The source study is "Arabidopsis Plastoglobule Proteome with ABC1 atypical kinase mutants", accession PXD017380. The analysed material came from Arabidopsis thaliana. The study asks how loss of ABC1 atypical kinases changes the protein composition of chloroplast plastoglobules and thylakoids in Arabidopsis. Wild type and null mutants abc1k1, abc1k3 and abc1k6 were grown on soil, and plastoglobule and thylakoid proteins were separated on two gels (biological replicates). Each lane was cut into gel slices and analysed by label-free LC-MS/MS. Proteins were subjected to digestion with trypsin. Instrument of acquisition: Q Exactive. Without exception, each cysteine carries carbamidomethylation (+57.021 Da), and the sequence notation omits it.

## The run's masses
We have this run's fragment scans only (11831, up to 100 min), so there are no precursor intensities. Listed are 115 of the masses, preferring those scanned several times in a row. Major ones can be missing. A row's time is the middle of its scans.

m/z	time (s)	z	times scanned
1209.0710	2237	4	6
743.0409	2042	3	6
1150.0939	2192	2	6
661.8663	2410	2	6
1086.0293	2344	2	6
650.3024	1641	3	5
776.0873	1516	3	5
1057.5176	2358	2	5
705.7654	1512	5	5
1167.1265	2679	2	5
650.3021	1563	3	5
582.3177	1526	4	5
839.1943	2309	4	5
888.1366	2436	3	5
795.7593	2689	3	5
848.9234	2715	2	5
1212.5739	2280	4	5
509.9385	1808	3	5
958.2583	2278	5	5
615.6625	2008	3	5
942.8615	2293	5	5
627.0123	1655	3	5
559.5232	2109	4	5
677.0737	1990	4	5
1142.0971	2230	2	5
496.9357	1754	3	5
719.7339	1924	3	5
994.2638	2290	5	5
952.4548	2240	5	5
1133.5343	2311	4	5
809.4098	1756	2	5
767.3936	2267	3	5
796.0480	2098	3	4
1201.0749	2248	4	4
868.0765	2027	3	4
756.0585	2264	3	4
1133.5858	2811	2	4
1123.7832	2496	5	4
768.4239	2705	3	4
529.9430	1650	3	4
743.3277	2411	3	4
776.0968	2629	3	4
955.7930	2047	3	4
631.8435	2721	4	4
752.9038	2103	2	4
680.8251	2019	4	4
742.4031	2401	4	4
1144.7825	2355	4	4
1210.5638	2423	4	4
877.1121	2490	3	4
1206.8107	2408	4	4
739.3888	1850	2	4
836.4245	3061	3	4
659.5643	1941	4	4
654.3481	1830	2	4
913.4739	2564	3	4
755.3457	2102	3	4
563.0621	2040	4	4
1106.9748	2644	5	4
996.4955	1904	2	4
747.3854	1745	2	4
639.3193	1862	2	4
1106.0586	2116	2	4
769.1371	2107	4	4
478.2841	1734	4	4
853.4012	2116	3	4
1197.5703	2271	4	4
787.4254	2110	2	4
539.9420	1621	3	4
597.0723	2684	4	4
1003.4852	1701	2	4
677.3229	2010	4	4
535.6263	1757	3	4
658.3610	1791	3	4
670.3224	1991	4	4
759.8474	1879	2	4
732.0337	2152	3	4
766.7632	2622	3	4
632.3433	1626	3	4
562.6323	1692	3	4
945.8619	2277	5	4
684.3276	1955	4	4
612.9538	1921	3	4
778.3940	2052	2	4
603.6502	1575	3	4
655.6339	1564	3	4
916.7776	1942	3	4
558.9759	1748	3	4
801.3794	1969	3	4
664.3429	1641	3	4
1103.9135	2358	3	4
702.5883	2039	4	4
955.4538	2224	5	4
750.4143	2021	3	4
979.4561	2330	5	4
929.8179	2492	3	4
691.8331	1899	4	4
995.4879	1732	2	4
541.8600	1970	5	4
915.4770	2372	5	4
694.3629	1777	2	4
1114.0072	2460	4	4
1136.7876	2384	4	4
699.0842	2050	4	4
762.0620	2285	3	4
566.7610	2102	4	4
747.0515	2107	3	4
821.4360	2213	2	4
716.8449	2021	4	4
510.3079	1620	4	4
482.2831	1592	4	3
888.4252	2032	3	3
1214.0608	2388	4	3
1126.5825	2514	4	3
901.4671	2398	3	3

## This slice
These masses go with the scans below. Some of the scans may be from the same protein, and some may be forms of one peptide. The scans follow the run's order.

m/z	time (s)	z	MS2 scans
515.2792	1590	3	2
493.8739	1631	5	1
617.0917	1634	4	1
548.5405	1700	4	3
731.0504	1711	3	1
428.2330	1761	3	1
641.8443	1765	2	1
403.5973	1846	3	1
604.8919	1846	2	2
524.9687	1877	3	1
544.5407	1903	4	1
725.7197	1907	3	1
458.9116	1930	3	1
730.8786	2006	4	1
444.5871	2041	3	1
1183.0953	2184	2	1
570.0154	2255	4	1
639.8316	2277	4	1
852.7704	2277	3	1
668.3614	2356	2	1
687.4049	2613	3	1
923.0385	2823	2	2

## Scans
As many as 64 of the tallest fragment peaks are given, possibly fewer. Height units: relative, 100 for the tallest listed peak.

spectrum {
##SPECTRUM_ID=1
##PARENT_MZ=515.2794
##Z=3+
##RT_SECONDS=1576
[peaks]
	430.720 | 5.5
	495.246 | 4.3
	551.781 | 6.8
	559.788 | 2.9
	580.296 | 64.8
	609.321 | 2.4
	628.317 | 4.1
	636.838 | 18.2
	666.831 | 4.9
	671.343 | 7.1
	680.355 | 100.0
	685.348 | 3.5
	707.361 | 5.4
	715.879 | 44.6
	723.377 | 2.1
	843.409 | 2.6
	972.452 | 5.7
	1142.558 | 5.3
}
Proposed peptide: LAAALIERYFPGAK with an aluminium ion in place of three protons (+23.958 Da); the site is not settled
ID confidence: 0.40
Runners-up: LAKERPTDPDVFR 0.15
More than one peptide fits the precursor and some of the fragments.
Fragment assignments (first sequence):
609.321,y10²⁺
671.343,y12-H2O²⁺
680.355,y12²⁺
707.361,y13-NH3²⁺
715.879,y13²⁺

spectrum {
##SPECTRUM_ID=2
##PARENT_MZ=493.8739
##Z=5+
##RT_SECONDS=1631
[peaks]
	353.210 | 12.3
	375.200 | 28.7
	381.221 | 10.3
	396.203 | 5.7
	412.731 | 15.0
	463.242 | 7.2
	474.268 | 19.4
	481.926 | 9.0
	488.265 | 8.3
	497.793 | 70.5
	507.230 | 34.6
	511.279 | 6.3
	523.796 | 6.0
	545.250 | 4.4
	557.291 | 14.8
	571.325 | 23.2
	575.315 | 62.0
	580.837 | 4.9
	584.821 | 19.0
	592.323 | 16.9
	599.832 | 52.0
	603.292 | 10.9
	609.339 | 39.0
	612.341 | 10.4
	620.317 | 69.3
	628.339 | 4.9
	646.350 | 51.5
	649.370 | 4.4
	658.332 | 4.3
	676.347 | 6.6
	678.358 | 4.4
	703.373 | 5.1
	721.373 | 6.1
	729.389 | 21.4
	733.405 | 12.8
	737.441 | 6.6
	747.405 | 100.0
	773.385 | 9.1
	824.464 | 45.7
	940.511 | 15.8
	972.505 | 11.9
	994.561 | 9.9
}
Proposed peptide: DIKEATDKPVAVGFGISKPEHVK
ID confidence: 0.90
Runners-up: none
Fragment assignments:
381.221,y10³⁺
412.731,y7²⁺
497.793,y9²⁺
557.291,b5
571.325,y10²⁺
584.821,b11²⁺
599.832,y11²⁺
609.339,y5
649.370,y12²⁺
658.332,b6
737.441,y6
824.464,y7
994.561,y9

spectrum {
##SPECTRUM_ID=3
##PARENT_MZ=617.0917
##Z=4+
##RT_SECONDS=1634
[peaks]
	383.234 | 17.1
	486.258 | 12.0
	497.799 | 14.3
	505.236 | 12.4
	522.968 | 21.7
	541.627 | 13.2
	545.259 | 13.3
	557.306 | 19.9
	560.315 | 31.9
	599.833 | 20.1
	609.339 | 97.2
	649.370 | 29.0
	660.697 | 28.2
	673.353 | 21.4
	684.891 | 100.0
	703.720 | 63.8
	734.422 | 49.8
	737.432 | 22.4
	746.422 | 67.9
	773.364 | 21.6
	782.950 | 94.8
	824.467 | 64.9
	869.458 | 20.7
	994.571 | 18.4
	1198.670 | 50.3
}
Same neutral mass as scan 2, at another charge and at about the same time. Shared peaks include scan 2's y5, y6, y7, y9, y11²⁺ and y12²⁺.
Proposed peptide: DIKEATDKPVAVGFGISKPEHVK
ID confidence: 0.99
Runners-up: none
Fragment assignments:
486.258,b4
599.833,y11²⁺
609.339,y5
649.370,y12²⁺
660.697,y19³⁺
684.891,y13²⁺
703.720,y20³⁺
734.422,y14²⁺
737.432,y6
746.422,y21³⁺
773.364,b7
782.950,y15²⁺
824.467,y7
994.571,y9
1198.670,y11

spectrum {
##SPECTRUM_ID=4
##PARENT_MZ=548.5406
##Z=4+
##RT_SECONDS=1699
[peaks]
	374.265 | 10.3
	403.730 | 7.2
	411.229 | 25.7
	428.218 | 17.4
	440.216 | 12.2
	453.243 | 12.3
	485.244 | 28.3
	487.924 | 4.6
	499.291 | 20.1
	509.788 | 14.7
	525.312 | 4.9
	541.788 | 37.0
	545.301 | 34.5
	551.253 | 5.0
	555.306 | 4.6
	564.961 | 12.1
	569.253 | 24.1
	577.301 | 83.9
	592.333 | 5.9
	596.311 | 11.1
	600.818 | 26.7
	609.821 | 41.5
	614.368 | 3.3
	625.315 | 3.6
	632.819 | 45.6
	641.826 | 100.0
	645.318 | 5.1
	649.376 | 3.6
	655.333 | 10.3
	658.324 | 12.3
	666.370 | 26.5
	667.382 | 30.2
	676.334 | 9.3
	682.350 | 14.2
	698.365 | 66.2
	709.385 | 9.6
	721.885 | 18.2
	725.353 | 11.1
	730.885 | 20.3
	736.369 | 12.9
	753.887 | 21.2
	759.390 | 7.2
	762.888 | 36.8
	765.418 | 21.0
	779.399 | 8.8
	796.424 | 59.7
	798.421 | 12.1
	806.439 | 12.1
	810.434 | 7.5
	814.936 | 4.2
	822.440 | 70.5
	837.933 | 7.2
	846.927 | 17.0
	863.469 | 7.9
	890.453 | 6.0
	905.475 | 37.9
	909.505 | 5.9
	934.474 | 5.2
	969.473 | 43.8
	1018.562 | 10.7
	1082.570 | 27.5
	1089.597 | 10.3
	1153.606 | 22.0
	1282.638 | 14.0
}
Proposed peptide: VKPSSPAELEALM(+15.99)GPKEYTK
ID confidence: 0.99
Runners-up: none
Fragment assignments:
411.229,y3
428.218,y11³⁺
440.216,int(PSSPA)
453.243,y8-CH4SO²⁺
485.244,y8²⁺
499.291,b5
509.788,y9-CH4SO²⁺
541.788,y9²⁺
545.301,y10-CH4SO²⁺
555.306,b11²⁺
564.961,y15³⁺
577.301,y10²⁺
632.819,y11-H2O²⁺
641.826,y11²⁺
649.376,b7-H2O
655.333,y18³⁺
666.370,y12-CH4SO²⁺
667.382,b7
682.350,b19³⁺
698.365,y12²⁺
730.885,y13-CH4SO²⁺
753.887,b15-NH3²⁺
762.888,y13²⁺
765.418,y6
779.399,b8-NH3
796.424,b8
798.421,y14²⁺
814.936,y15-CH4SO²⁺
822.440,y7
837.933,y15-H2O²⁺
846.927,y15²⁺
890.453,y16²⁺
905.475,y8-CH4SO
909.505,b9
969.473,y8
1018.562,y9-CH4SO
1082.570,y9
1089.597,y10-CH4SO
1153.606,y10
1282.638,y11

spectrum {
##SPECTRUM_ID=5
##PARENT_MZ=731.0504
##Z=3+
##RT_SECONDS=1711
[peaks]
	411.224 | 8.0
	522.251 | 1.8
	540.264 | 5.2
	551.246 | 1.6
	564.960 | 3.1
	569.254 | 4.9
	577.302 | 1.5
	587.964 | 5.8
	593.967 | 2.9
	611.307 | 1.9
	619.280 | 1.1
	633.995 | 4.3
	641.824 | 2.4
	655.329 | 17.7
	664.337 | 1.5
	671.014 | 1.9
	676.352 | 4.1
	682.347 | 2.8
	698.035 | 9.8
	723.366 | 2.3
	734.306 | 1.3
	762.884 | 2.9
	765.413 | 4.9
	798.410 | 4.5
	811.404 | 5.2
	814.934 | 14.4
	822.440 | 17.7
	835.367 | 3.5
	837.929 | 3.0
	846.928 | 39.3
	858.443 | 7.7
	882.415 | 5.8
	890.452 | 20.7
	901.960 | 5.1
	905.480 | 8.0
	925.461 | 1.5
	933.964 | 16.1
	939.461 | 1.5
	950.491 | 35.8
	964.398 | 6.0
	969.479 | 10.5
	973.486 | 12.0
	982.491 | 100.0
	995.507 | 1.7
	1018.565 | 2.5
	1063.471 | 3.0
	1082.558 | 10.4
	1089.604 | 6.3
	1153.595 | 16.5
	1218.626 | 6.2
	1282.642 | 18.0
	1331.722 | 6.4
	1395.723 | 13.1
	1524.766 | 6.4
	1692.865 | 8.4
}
The same neutral mass as scan 4, in a different charge state and at about the same time. Recurring here: that scan's y10²⁺, y11, y11²⁺, y13²⁺, y14²⁺, y15²⁺, y16²⁺ and y18³⁺.
Proposed peptide: VKPSSPAELEALM(+15.99)GPKEYTK
ID confidence: 0.95
Runners-up: none
Fragment assignments:
411.224,y3
522.251,y4-H2O
540.264,y4
577.302,y10²⁺
611.307,int(PAELEA)
641.824,y11²⁺
655.329,y18³⁺
676.352,b13-H2O²⁺
762.884,y13²⁺
765.413,y6
798.410,y14²⁺
814.934,y15-CH4SO²⁺
822.440,y7
837.929,y15-H2O²⁺
846.928,y15²⁺
858.443,y16-CH4SO²⁺
890.452,y16²⁺
901.960,y17-CH4SO²⁺
905.480,y8-CH4SO
925.461,y17-NH3²⁺
933.964,y17²⁺
950.491,y18-CH4SO²⁺
969.479,y8
973.486,y18-H2O²⁺
982.491,y18²⁺
1018.565,y9-CH4SO
1082.558,y9
1089.604,y10-CH4SO
1153.595,y10
1282.642,y11
1331.722,y12-CH4SO
1395.723,y12
1524.766,y13
1692.865,y15

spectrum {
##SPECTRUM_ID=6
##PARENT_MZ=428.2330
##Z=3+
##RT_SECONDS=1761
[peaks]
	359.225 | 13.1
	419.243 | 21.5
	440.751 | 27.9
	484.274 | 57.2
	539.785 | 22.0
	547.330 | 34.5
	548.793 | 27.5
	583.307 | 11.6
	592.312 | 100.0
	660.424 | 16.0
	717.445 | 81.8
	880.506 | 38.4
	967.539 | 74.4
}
Proposed peptide: VSESYGLKFPR
ID confidence: 0.99
Runners-up: none
Fragment assignments:
359.225,y6²⁺
419.243,y3
440.751,y7²⁺
484.274,y8²⁺
539.785,y9-H2O²⁺
547.330,y4
548.793,y9²⁺
583.307,y10-H2O²⁺
592.312,y10²⁺
660.424,y5
717.445,y6
880.506,y7
967.539,y8

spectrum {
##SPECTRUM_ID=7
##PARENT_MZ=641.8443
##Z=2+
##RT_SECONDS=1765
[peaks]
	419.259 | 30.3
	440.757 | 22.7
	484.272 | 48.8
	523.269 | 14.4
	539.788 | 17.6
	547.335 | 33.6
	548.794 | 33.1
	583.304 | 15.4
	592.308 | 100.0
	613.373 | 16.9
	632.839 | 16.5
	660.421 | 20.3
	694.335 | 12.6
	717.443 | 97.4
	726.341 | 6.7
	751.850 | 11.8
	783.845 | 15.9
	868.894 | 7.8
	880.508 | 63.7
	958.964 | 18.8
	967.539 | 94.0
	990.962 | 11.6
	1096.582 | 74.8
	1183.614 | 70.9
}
The same neutral mass as scan 6, in a different charge state and at about the same time. Recurring here: that scan's y5, y6, y7, y7²⁺, y8, y8²⁺, y9²⁺ and y10²⁺.
Proposed peptide: VSESYGLKFPR
ID confidence: 0.99
Runners-up: none
Fragment assignments:
440.757,y7²⁺
484.272,y8²⁺
539.788,y9-H2O²⁺
547.335,y4
548.794,y9²⁺
583.304,y10-H2O²⁺
592.308,y10²⁺
632.839,prec-H2O²⁺
660.421,y5
717.443,y6
880.508,y7
967.539,y8
1096.582,y9
1183.614,y10

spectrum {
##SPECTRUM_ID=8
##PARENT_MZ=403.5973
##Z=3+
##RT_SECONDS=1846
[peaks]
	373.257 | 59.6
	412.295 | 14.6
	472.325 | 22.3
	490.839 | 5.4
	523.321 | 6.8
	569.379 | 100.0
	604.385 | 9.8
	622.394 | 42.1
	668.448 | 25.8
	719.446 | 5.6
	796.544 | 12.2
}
Proposed peptide: EVALKVPVVVR
ID confidence: 0.99
Runners-up: none
Fragment assignments:
373.257,y3
412.295,int(VALK)
472.325,y4
490.839,y9²⁺
523.321,b5-H2O
569.379,y5
622.394,b6-H2O
668.448,y6
719.446,b7-H2O
796.544,y7

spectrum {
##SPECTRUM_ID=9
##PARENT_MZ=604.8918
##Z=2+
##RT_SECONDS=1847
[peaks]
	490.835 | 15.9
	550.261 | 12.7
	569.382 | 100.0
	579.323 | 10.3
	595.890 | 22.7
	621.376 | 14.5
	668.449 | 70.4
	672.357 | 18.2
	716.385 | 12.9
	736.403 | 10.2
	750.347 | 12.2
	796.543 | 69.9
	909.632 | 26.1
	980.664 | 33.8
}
Same neutral mass as scan 8, at another charge and at about the same time. The peaks in common include scan 8's y5, y6, y7 and y9²⁺.
Proposed peptide: EVALKVPVVVR
ID confidence: 0.99
Runners-up: none
Fragment assignments:
490.835,y9²⁺
569.382,y5
595.890,prec-H2O²⁺
668.449,y6
796.543,y7
909.632,y8
980.664,y9

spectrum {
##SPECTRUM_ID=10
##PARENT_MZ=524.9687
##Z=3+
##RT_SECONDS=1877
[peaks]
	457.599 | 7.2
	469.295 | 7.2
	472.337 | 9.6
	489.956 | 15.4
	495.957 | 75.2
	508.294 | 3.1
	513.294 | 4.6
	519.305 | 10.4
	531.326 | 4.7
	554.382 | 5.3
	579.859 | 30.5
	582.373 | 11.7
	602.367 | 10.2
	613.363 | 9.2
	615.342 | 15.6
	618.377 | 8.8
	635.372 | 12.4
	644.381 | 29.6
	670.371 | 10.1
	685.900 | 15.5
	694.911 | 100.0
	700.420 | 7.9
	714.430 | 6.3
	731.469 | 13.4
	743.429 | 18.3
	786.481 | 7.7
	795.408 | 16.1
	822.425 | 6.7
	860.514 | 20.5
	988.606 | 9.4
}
Proposed peptide: SPTEGLKELEKLTK
ID confidence: 0.99
Runners-up: none
Fragment assignments:
495.957,y13³⁺
579.859,y10²⁺
618.377,y5
635.372,y11-H2O²⁺
644.381,y11²⁺
685.900,y12-H2O²⁺
694.911,y12²⁺
714.430,y6-NH3
731.469,y6
743.429,y13²⁺
860.514,y7
988.606,y8

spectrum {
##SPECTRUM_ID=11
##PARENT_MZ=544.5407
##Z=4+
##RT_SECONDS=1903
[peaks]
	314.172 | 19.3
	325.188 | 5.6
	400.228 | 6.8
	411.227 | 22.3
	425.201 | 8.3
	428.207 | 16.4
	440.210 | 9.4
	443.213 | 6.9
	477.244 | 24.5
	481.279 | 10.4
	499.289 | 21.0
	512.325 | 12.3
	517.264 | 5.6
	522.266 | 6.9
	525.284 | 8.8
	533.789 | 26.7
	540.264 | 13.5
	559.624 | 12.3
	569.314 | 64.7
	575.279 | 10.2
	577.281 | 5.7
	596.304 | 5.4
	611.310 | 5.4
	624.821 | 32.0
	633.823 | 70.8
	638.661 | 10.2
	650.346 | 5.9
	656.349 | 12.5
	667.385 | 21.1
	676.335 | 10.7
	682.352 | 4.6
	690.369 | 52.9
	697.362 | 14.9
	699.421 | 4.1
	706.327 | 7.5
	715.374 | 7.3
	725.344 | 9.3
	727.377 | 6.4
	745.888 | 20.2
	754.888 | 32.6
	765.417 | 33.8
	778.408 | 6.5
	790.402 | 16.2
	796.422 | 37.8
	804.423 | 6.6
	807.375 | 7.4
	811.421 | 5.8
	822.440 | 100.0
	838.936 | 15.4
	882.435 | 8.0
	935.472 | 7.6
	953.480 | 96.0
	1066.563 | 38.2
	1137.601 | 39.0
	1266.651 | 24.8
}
Relative to scan 5, this peptide measures about 16.00 Da lighter. Recurring here: that scan's y3, y4, y6 and y7. Shifted by that mass, divided by the ion's charge: that scan's y8 to 953.480, y9 to 1066.563, y10 to 1137.601, y11 to 1266.651, y11²⁺ to 633.823.
Proposed peptide: VKPSSPAELEALMGPKEYTK
ID confidence: 0.99
Runners-up: none
Fragment assignments:
314.172,int(AEL)
325.188,b7-H2O²⁺
411.227,y3
443.213,int(AELE)
477.244,y8²⁺
481.279,b5-H2O
499.289,b5
533.789,y9²⁺
540.264,y4
559.624,y15³⁺
611.310,int(PAELEA)
624.821,y11-H2O²⁺
633.823,y11²⁺
650.346,b7-NH3
667.385,b7
690.369,y12²⁺
697.362,b14-NH3²⁺
745.888,b15-NH3²⁺
754.888,y13²⁺
765.417,y6
778.408,b8-H2O
790.402,y14²⁺
796.422,b8
804.423,y7-H2O
822.440,y7
838.936,y15²⁺
935.472,y8-H2O
953.480,y8
1066.563,y9
1137.601,y10
1266.651,y11

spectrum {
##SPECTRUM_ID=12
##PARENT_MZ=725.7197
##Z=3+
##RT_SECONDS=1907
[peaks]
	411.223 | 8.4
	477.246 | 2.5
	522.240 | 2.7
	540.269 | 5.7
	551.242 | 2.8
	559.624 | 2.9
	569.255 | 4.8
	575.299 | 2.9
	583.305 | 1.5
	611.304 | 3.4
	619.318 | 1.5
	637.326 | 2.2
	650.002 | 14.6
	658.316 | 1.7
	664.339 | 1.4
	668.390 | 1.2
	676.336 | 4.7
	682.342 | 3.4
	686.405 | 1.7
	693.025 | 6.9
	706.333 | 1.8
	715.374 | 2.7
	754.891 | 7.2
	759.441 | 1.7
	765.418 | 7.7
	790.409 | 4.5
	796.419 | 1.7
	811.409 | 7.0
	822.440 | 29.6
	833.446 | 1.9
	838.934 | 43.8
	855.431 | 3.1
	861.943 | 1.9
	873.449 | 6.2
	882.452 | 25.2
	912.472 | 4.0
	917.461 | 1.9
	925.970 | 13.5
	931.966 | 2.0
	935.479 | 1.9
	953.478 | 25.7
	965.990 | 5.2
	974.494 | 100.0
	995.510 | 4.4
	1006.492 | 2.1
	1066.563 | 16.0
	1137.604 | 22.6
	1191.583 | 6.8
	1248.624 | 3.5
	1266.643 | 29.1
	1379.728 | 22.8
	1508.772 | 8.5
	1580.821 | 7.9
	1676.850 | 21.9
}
Same neutral mass as scan 11, in a different charge state and at about the same time. Recurring here: scan 11's y8, y8²⁺, y9, y10, y11, y13²⁺, y14²⁺ and y15²⁺.
Proposed peptide: VKPSSPAELEALMGPKEYTK
ID confidence: 0.99
Runners-up: none
Fragment assignments:
411.223,y3
477.246,y8²⁺
540.269,y4
569.255,int(PSSPAE)
611.304,int(PAELEA)
650.002,y18³⁺
754.891,y13²⁺
765.418,y6
790.409,y14²⁺
796.419,b8
822.440,y7
838.934,y15²⁺
873.449,y16-H2O²⁺
882.452,y16²⁺
917.461,y17-NH3²⁺
925.970,y17²⁺
953.478,y8
974.494,y18²⁺
1066.563,y9
1137.604,y10
1248.624,y11-H2O
1266.643,y11
1379.728,y12
1508.772,y13
1676.850,y15

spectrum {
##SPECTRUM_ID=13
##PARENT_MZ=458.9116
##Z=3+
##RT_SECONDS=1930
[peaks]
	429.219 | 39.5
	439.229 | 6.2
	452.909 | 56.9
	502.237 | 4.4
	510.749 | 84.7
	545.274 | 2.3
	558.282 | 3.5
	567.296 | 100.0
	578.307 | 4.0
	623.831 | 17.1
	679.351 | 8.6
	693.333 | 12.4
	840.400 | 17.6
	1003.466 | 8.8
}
Proposed peptide: QLLYFDRYTR
ID confidence: 0.99
Runners-up: none
Fragment assignments:
429.219,y6²⁺
439.229,y3
452.909,prec-H2O³⁺
502.237,y7-NH3²⁺
510.749,y7²⁺
558.282,y8-H2O²⁺
567.296,y8²⁺
578.307,y4-NH3
623.831,y9²⁺
693.333,y5-NH3
840.400,y6-NH3
1003.466,y7-NH3

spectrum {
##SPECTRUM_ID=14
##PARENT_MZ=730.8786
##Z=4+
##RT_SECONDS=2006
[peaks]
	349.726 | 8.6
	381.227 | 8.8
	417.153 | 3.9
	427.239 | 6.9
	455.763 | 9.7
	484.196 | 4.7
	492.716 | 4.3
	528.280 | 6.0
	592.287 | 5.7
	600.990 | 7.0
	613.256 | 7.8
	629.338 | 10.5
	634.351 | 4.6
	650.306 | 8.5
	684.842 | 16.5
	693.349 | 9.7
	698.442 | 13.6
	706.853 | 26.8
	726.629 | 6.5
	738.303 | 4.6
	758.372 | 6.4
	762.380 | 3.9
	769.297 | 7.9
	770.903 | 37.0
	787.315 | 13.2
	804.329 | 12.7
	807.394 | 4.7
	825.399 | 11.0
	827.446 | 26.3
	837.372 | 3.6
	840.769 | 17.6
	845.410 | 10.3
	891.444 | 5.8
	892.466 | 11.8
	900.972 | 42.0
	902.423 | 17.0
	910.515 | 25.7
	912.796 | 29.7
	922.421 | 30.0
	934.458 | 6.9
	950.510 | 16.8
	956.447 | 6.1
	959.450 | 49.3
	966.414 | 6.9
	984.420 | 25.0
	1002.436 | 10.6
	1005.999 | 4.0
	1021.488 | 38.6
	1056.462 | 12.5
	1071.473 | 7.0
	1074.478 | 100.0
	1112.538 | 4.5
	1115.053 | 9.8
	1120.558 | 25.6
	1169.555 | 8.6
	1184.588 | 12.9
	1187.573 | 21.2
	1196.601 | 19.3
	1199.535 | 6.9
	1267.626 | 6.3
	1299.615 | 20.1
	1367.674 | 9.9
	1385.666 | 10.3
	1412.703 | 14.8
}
Proposed peptide: ALSEKYDDVVFLKLDCNPDNRPLAK
ID confidence: 0.99
Runners-up: none
Fragment assignments:
455.763,y8²⁺
600.990,y15³⁺
650.306,y11²⁺
698.442,y6
706.853,y12²⁺
726.629,prec-NH3⁴⁺
762.380,y13-NH3²⁺
770.903,y13²⁺
807.394,b7
827.446,y14²⁺
840.769,y21³⁺
892.466,y15-NH3²⁺
900.972,y15²⁺
910.515,y8
912.796,y23³⁺
922.421,b8
950.510,y16²⁺
1005.999,b17²⁺
1021.488,b9
1120.558,b10
1184.588,y10
1196.601,y20²⁺
1267.626,b11
1299.615,y11
1412.703,y12

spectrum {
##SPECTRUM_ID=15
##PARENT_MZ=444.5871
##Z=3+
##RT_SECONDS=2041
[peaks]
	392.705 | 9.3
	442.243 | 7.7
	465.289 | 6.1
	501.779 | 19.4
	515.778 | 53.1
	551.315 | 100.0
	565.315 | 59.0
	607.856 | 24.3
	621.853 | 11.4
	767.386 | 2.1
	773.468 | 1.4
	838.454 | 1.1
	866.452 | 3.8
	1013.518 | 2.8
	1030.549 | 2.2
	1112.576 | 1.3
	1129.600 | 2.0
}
Proposed peptide: GDRGELRVFVIA
ID confidence: 0.90
Runners-up: none
Fragment assignments:
392.705,b7²⁺
442.243,b8²⁺
515.778,b9²⁺
565.315,b10²⁺
621.853,b11²⁺
767.386,b7-NH3
866.452,b8-NH3
1013.518,b9-NH3
1030.549,b9
1112.576,b10-NH3
1129.600,b10

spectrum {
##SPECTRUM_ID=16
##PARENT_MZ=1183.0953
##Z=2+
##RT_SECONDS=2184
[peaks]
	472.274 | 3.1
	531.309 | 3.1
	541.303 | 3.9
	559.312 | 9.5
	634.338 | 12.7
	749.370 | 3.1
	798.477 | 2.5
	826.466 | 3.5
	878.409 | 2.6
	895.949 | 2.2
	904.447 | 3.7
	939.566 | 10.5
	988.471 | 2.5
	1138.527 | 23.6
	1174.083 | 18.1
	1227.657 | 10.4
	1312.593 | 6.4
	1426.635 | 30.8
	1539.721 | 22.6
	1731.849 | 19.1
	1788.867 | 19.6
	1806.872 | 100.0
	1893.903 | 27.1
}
Proposed peptide: KLTESPGLINSSPYEDGWMIK
ID confidence: 0.99
Runners-up: none
Fragment assignments:
472.274,b4
541.303,b5-H2O
559.312,b5
634.338,y5
749.370,y6
798.477,a8
826.466,b8
878.409,y7
939.566,b9
1138.527,y9
1174.083,prec-H2O²⁺
1227.657,b12
1312.593,y11
1426.635,y12
1539.721,y13
1731.849,b16
1788.867,b17
1806.872,y16
1893.903,y17

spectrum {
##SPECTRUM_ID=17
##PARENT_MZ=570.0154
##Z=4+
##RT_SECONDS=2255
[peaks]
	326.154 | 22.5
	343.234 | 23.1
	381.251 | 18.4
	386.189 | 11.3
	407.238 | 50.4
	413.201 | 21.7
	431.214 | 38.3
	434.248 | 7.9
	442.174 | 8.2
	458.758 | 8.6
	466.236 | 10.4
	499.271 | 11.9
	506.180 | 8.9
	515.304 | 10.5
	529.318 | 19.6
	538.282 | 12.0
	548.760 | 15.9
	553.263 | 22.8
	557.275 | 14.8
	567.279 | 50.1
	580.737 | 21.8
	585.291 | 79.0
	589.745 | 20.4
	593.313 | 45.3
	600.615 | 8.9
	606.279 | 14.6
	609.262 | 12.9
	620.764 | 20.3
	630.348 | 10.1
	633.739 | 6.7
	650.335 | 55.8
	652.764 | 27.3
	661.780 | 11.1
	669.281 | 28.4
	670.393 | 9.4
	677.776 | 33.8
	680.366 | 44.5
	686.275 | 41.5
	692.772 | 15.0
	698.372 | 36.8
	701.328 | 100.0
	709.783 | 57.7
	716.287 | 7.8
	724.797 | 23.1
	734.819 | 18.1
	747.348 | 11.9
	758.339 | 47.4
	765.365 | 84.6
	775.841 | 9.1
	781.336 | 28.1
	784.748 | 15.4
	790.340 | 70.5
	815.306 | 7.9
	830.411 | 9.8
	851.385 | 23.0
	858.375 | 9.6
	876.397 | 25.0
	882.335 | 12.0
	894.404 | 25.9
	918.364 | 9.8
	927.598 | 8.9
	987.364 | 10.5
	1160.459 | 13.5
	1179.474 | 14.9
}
Proposed peptide: LTESPGLINSSPYEDGWM(+15.99)IK and an aluminium ion in place of three protons (+23.958 Da), position not fixed by the fragments
ID confidence: 0.35
Runners-up: none
Fragment assignments:
343.234,y3-CH4SO
381.251,int(PGLI)
407.238,y3
413.201,b4-H2O
431.214,b4
529.318,y4-CH4SO
567.279,b6-H2O
580.737,y9-H2O²⁺
585.291,b6
589.745,y9²⁺
593.313,y4
650.335,y5
680.366,b7-H2O
698.372,b7
724.797,y12-H2O²⁺
747.348,y6-H2O
758.339,y13-CH4SO²⁺
765.365,y6
781.336,y13-H2O²⁺
790.340,y13²⁺
918.364,y7
1160.459,y9-H2O

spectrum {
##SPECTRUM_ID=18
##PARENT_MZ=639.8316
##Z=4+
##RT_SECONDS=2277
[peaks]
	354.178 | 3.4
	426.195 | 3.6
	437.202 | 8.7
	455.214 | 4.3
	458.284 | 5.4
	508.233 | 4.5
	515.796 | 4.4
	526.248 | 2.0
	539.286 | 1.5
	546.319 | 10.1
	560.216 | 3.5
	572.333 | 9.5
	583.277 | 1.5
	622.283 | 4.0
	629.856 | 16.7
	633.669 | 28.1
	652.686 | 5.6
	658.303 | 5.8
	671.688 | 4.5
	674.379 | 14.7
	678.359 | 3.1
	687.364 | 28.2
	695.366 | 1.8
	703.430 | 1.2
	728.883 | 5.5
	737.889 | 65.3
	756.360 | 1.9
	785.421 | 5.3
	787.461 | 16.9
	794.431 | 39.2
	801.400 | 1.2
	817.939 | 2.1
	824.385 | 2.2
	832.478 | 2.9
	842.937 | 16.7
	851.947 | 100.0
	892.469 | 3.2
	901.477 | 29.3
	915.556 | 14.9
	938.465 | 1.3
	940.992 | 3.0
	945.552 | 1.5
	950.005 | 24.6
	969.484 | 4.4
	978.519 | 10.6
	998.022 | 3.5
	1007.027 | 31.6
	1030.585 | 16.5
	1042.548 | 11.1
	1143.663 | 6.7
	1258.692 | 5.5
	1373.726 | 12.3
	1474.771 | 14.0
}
Proposed peptide: ELETAGGPVDLTDDLDKLQGKWR
ID confidence: 0.99
Runners-up: none
Fragment assignments:
455.214,b4-H2O
458.284,y7²⁺
515.796,y8²⁺
526.248,b5-H2O
546.319,y4
572.333,y9²⁺
583.277,b6-H2O
629.856,y10²⁺
633.669,y16³⁺
652.686,y17³⁺
658.303,b7
671.688,y18³⁺
674.379,y5
678.359,y11-H2O²⁺
687.364,y11²⁺
695.366,y19³⁺
728.883,y12-H2O²⁺
737.889,y12²⁺
785.421,y13-H2O²⁺
787.461,y6
794.431,y13²⁺
842.937,y14-H2O²⁺
851.947,y14²⁺
892.469,y15-H2O²⁺
901.477,y15²⁺
915.556,y7
940.992,y16-H2O²⁺
950.005,y16²⁺
978.519,y17²⁺
998.022,y18-H2O²⁺
1007.027,y18²⁺
1030.585,y8
1042.548,y19²⁺
1143.663,y9
1258.692,y10
1373.726,y11
1474.771,y12

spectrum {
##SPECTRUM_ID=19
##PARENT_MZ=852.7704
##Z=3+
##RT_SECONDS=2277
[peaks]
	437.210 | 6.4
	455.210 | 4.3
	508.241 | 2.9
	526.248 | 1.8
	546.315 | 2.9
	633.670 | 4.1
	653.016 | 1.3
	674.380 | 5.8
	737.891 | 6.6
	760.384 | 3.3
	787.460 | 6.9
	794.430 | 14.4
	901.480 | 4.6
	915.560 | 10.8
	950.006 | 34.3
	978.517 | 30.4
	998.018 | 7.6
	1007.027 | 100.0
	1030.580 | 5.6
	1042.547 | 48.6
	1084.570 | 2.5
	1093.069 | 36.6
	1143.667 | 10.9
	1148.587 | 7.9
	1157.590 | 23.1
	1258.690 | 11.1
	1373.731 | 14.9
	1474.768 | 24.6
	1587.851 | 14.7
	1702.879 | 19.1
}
The same neutral mass as scan 18, at another charge and at about the same time. Recurring here: scan 18's y12, y12²⁺, y13²⁺, y15²⁺, y16²⁺, y17²⁺, y18²⁺ and y19²⁺.
Proposed peptide: ELETAGGPVDLTDDLDKLQGKWR
ID confidence: 0.99
Runners-up: none
Fragment assignments:
455.210,b4-H2O
526.248,b5-H2O
546.315,y4
674.380,y5
737.891,y12²⁺
787.460,y6
794.430,y13²⁺
901.480,y15²⁺
915.560,y7
950.006,y16²⁺
978.517,y17²⁺
998.018,y18-H2O²⁺
1007.027,y18²⁺
1030.580,y8
1042.547,y19²⁺
1093.069,y20²⁺
1143.667,y9
1148.587,y21-H2O²⁺
1157.590,y21²⁺
1258.690,y10
1373.731,y11
1474.768,y12
1587.851,y13
1702.879,y14

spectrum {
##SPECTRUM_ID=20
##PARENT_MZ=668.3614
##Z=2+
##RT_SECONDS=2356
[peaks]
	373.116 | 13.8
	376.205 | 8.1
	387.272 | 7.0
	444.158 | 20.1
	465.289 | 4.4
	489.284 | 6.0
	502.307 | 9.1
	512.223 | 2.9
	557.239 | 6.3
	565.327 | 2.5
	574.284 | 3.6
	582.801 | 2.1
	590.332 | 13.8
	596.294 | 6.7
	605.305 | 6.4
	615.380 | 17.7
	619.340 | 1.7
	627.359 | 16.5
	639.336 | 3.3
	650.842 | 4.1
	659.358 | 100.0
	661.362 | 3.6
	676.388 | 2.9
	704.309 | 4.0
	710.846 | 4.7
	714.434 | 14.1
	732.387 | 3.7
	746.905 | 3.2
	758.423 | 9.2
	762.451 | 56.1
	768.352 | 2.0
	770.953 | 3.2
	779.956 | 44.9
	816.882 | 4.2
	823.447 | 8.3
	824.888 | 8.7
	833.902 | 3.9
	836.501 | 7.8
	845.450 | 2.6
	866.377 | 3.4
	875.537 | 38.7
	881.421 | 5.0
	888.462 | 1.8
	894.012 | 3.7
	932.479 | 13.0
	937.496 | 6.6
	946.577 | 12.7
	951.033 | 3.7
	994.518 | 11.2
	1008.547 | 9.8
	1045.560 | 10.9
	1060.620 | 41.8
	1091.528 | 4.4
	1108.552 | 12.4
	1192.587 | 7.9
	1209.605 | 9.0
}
Proposed peptide: QM(+15.99)NALFLDLVR
ID confidence: 0.99
Runners-up: none
Fragment assignments:
373.116,b3-NH3
387.272,y3
444.158,b4-NH3
502.307,y4
557.239,b5-NH3
615.380,y5
659.358,prec-H2O²⁺
704.309,b6-NH3
762.451,y6
875.537,y7
946.577,y8
1060.620,y9

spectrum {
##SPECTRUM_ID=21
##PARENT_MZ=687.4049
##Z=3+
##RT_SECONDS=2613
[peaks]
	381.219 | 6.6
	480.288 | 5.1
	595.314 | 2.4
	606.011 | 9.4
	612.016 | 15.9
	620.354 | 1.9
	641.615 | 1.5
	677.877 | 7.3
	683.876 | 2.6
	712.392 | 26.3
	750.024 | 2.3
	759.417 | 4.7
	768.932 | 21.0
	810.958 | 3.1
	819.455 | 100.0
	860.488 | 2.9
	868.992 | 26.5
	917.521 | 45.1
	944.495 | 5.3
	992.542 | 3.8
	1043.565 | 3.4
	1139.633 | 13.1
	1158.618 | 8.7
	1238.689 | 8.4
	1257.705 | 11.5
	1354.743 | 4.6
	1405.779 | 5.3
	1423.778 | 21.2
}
Proposed peptide: LIPVTLGQVFQRIDVFSK
ID confidence: 0.99
Runners-up: none
Fragment assignments:
381.219,y3
480.288,y4
595.314,y5
612.016,y16³⁺
683.876,y11²⁺
712.392,y12²⁺
768.932,y13²⁺
810.958,y14-NH3²⁺
819.455,y14²⁺
860.488,y15-NH3²⁺
868.992,y15²⁺
917.521,y16²⁺
992.542,y8
1139.633,y9
1238.689,y10
1405.779,y12-H2O
1423.778,y12

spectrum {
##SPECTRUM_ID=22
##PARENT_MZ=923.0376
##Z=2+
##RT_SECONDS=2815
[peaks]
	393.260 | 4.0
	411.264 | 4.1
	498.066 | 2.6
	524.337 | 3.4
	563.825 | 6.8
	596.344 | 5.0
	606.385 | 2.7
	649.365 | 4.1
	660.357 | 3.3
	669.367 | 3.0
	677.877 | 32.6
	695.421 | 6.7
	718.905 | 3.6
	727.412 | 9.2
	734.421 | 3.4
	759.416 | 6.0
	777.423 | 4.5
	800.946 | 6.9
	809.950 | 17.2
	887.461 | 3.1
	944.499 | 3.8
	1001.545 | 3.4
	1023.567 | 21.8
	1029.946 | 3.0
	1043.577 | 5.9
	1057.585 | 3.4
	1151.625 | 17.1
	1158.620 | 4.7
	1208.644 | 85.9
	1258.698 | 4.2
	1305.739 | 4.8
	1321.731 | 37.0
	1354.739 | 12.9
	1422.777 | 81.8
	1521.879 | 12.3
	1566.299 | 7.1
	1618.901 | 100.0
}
Compared with scan 21, the neutral mass is about 215.13 Da lighter. Moved by the same mass, divided by the ion's charge: that scan's y8 to 777.423 (y6 here), y10 to 1023.567 (y8 here), y12 to 1208.644 (y10 here), y16²⁺ to 809.950 (y14²⁺ here).
Proposed peptide: LIPVTLGQVFQRIDVF
ID confidence: 0.98
Runners-up: none
Fragment assignments:
411.264,int(IPVT)
524.337,b5
596.344,int(PVTLGQ)
649.365,y5
759.416,y6-H2O
777.423,y6
800.946,y14-H2O²⁺
809.950,y14²⁺
1023.567,y8
1151.625,y9
1208.644,y10
1321.731,y11
1422.777,y12
1618.901,y14

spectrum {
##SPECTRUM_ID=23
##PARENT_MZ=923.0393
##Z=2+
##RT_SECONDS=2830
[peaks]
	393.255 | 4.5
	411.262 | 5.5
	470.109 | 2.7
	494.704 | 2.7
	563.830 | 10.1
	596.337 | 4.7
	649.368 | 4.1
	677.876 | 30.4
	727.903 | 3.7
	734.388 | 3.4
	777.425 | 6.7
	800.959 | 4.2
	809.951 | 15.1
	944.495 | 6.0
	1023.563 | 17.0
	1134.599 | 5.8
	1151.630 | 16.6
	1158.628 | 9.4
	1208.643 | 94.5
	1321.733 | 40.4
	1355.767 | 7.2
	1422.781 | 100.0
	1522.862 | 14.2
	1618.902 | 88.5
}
The same precursor as scan 22 and at about the same time. Shared peaks include scan 22's y6, y8, y9, y10, y11, y12, y14 and y14²⁺.
Proposed peptide: LIPVTLGQVFQRIDVF
ID confidence: 0.99
Runners-up: none
Fragment assignments:
411.262,int(IPVT)
649.368,y5
777.425,y6
800.959,y14-H2O²⁺
809.951,y14²⁺
1023.563,y8
1134.599,y9-NH3
1151.630,y9
1208.643,y10
1321.733,y11
1422.781,y12
1618.902,y14

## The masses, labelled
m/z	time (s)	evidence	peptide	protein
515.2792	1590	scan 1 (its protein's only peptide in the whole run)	LAAALIERYFPGAK + an aluminium ion in place of three protons (+23.958 Da) (site open) (only a guess)	ASP5, if the peptide is right (rests on one peptide)
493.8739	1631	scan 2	DIKEATDKPVAVGFGISKPEHVK	TSA1
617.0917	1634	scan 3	DIKEATDKPVAVGFGISKPEHVK	TSA1
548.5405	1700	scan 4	VKPSSPAELEALM(+15.99)GPKEYTK	GDH3
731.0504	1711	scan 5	VKPSSPAELEALM(+15.99)GPKEYTK	GDH3
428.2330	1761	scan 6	VSESYGLKFPR	At5g05200
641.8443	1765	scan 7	VSESYGLKFPR	At5g05200
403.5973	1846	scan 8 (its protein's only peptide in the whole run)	EVALKVPVVVR	At2g20420 (rests on one peptide)
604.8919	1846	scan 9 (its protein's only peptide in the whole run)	EVALKVPVVVR	At2g20420 (rests on one peptide)
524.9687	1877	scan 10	SPTEGLKELEKLTK	TSA1
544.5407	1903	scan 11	VKPSSPAELEALMGPKEYTK	GDH3
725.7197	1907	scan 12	VKPSSPAELEALMGPKEYTK	GDH3
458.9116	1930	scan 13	QLLYFDRYTR	At5g05200
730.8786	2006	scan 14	ALSEKYDDVVFLKLDCNPDNRPLAK	At3g02730
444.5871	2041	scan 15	GDRGELRVFVIA	PAP6
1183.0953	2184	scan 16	KLTESPGLINSSPYEDGWMIK	GDH3 (or a close relative)
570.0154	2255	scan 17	LTESPGLINSSPYEDGWM(+15.99)IK and an aluminium ion in place of three protons (+23.958 Da), position not fixed by the fragments (only a guess)	GDH3 (or a close relative), if the peptide is right
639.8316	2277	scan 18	ELETAGGPVDLTDDLDKLQGKWR	PAP6
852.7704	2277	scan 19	ELETAGGPVDLTDDLDKLQGKWR	PAP6
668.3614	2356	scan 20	QM(+15.99)NALFLDLVR	At5g05200
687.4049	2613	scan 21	LIPVTLGQVFQRIDVFSK	PAP6
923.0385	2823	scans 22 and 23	LIPVTLGQVFQRIDVF	PAP6

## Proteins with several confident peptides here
- Scans 2, 3 and 10: 2 peptides of Tryptophan synthase alpha chain, chloroplastic (TSA1, Q42529). These scans cover residues 245-267 and 292-305 of its 312 residues.
- Scans 4, 5, 11, 12 and 16: 2 peptides of Glycine cleavage system H protein 3, mitochondrial (GDH3, Q9LQL0). These scans cover residues 117-157 of its 166 residues. 1 of the peptides could also come from a close relative. Scan 17 may belong here too.
- Scans 6, 7, 13 and 20: 3 peptides of Uncharacterized aarF domain-containing protein kinase At5g05200, chloroplastic (At5g05200, Q9ASX5). These scans cover residues 472-493 and 501-510 of its 540 residues.
- Scans 15, 18, 19, 21, 22 and 23: 4 peptides of Plastid-lipid-associated protein 6, chloroplastic (PAP6, Q9LW57). These scans cover residues 118-140, 164-181 and 273-284 of its 284 residues.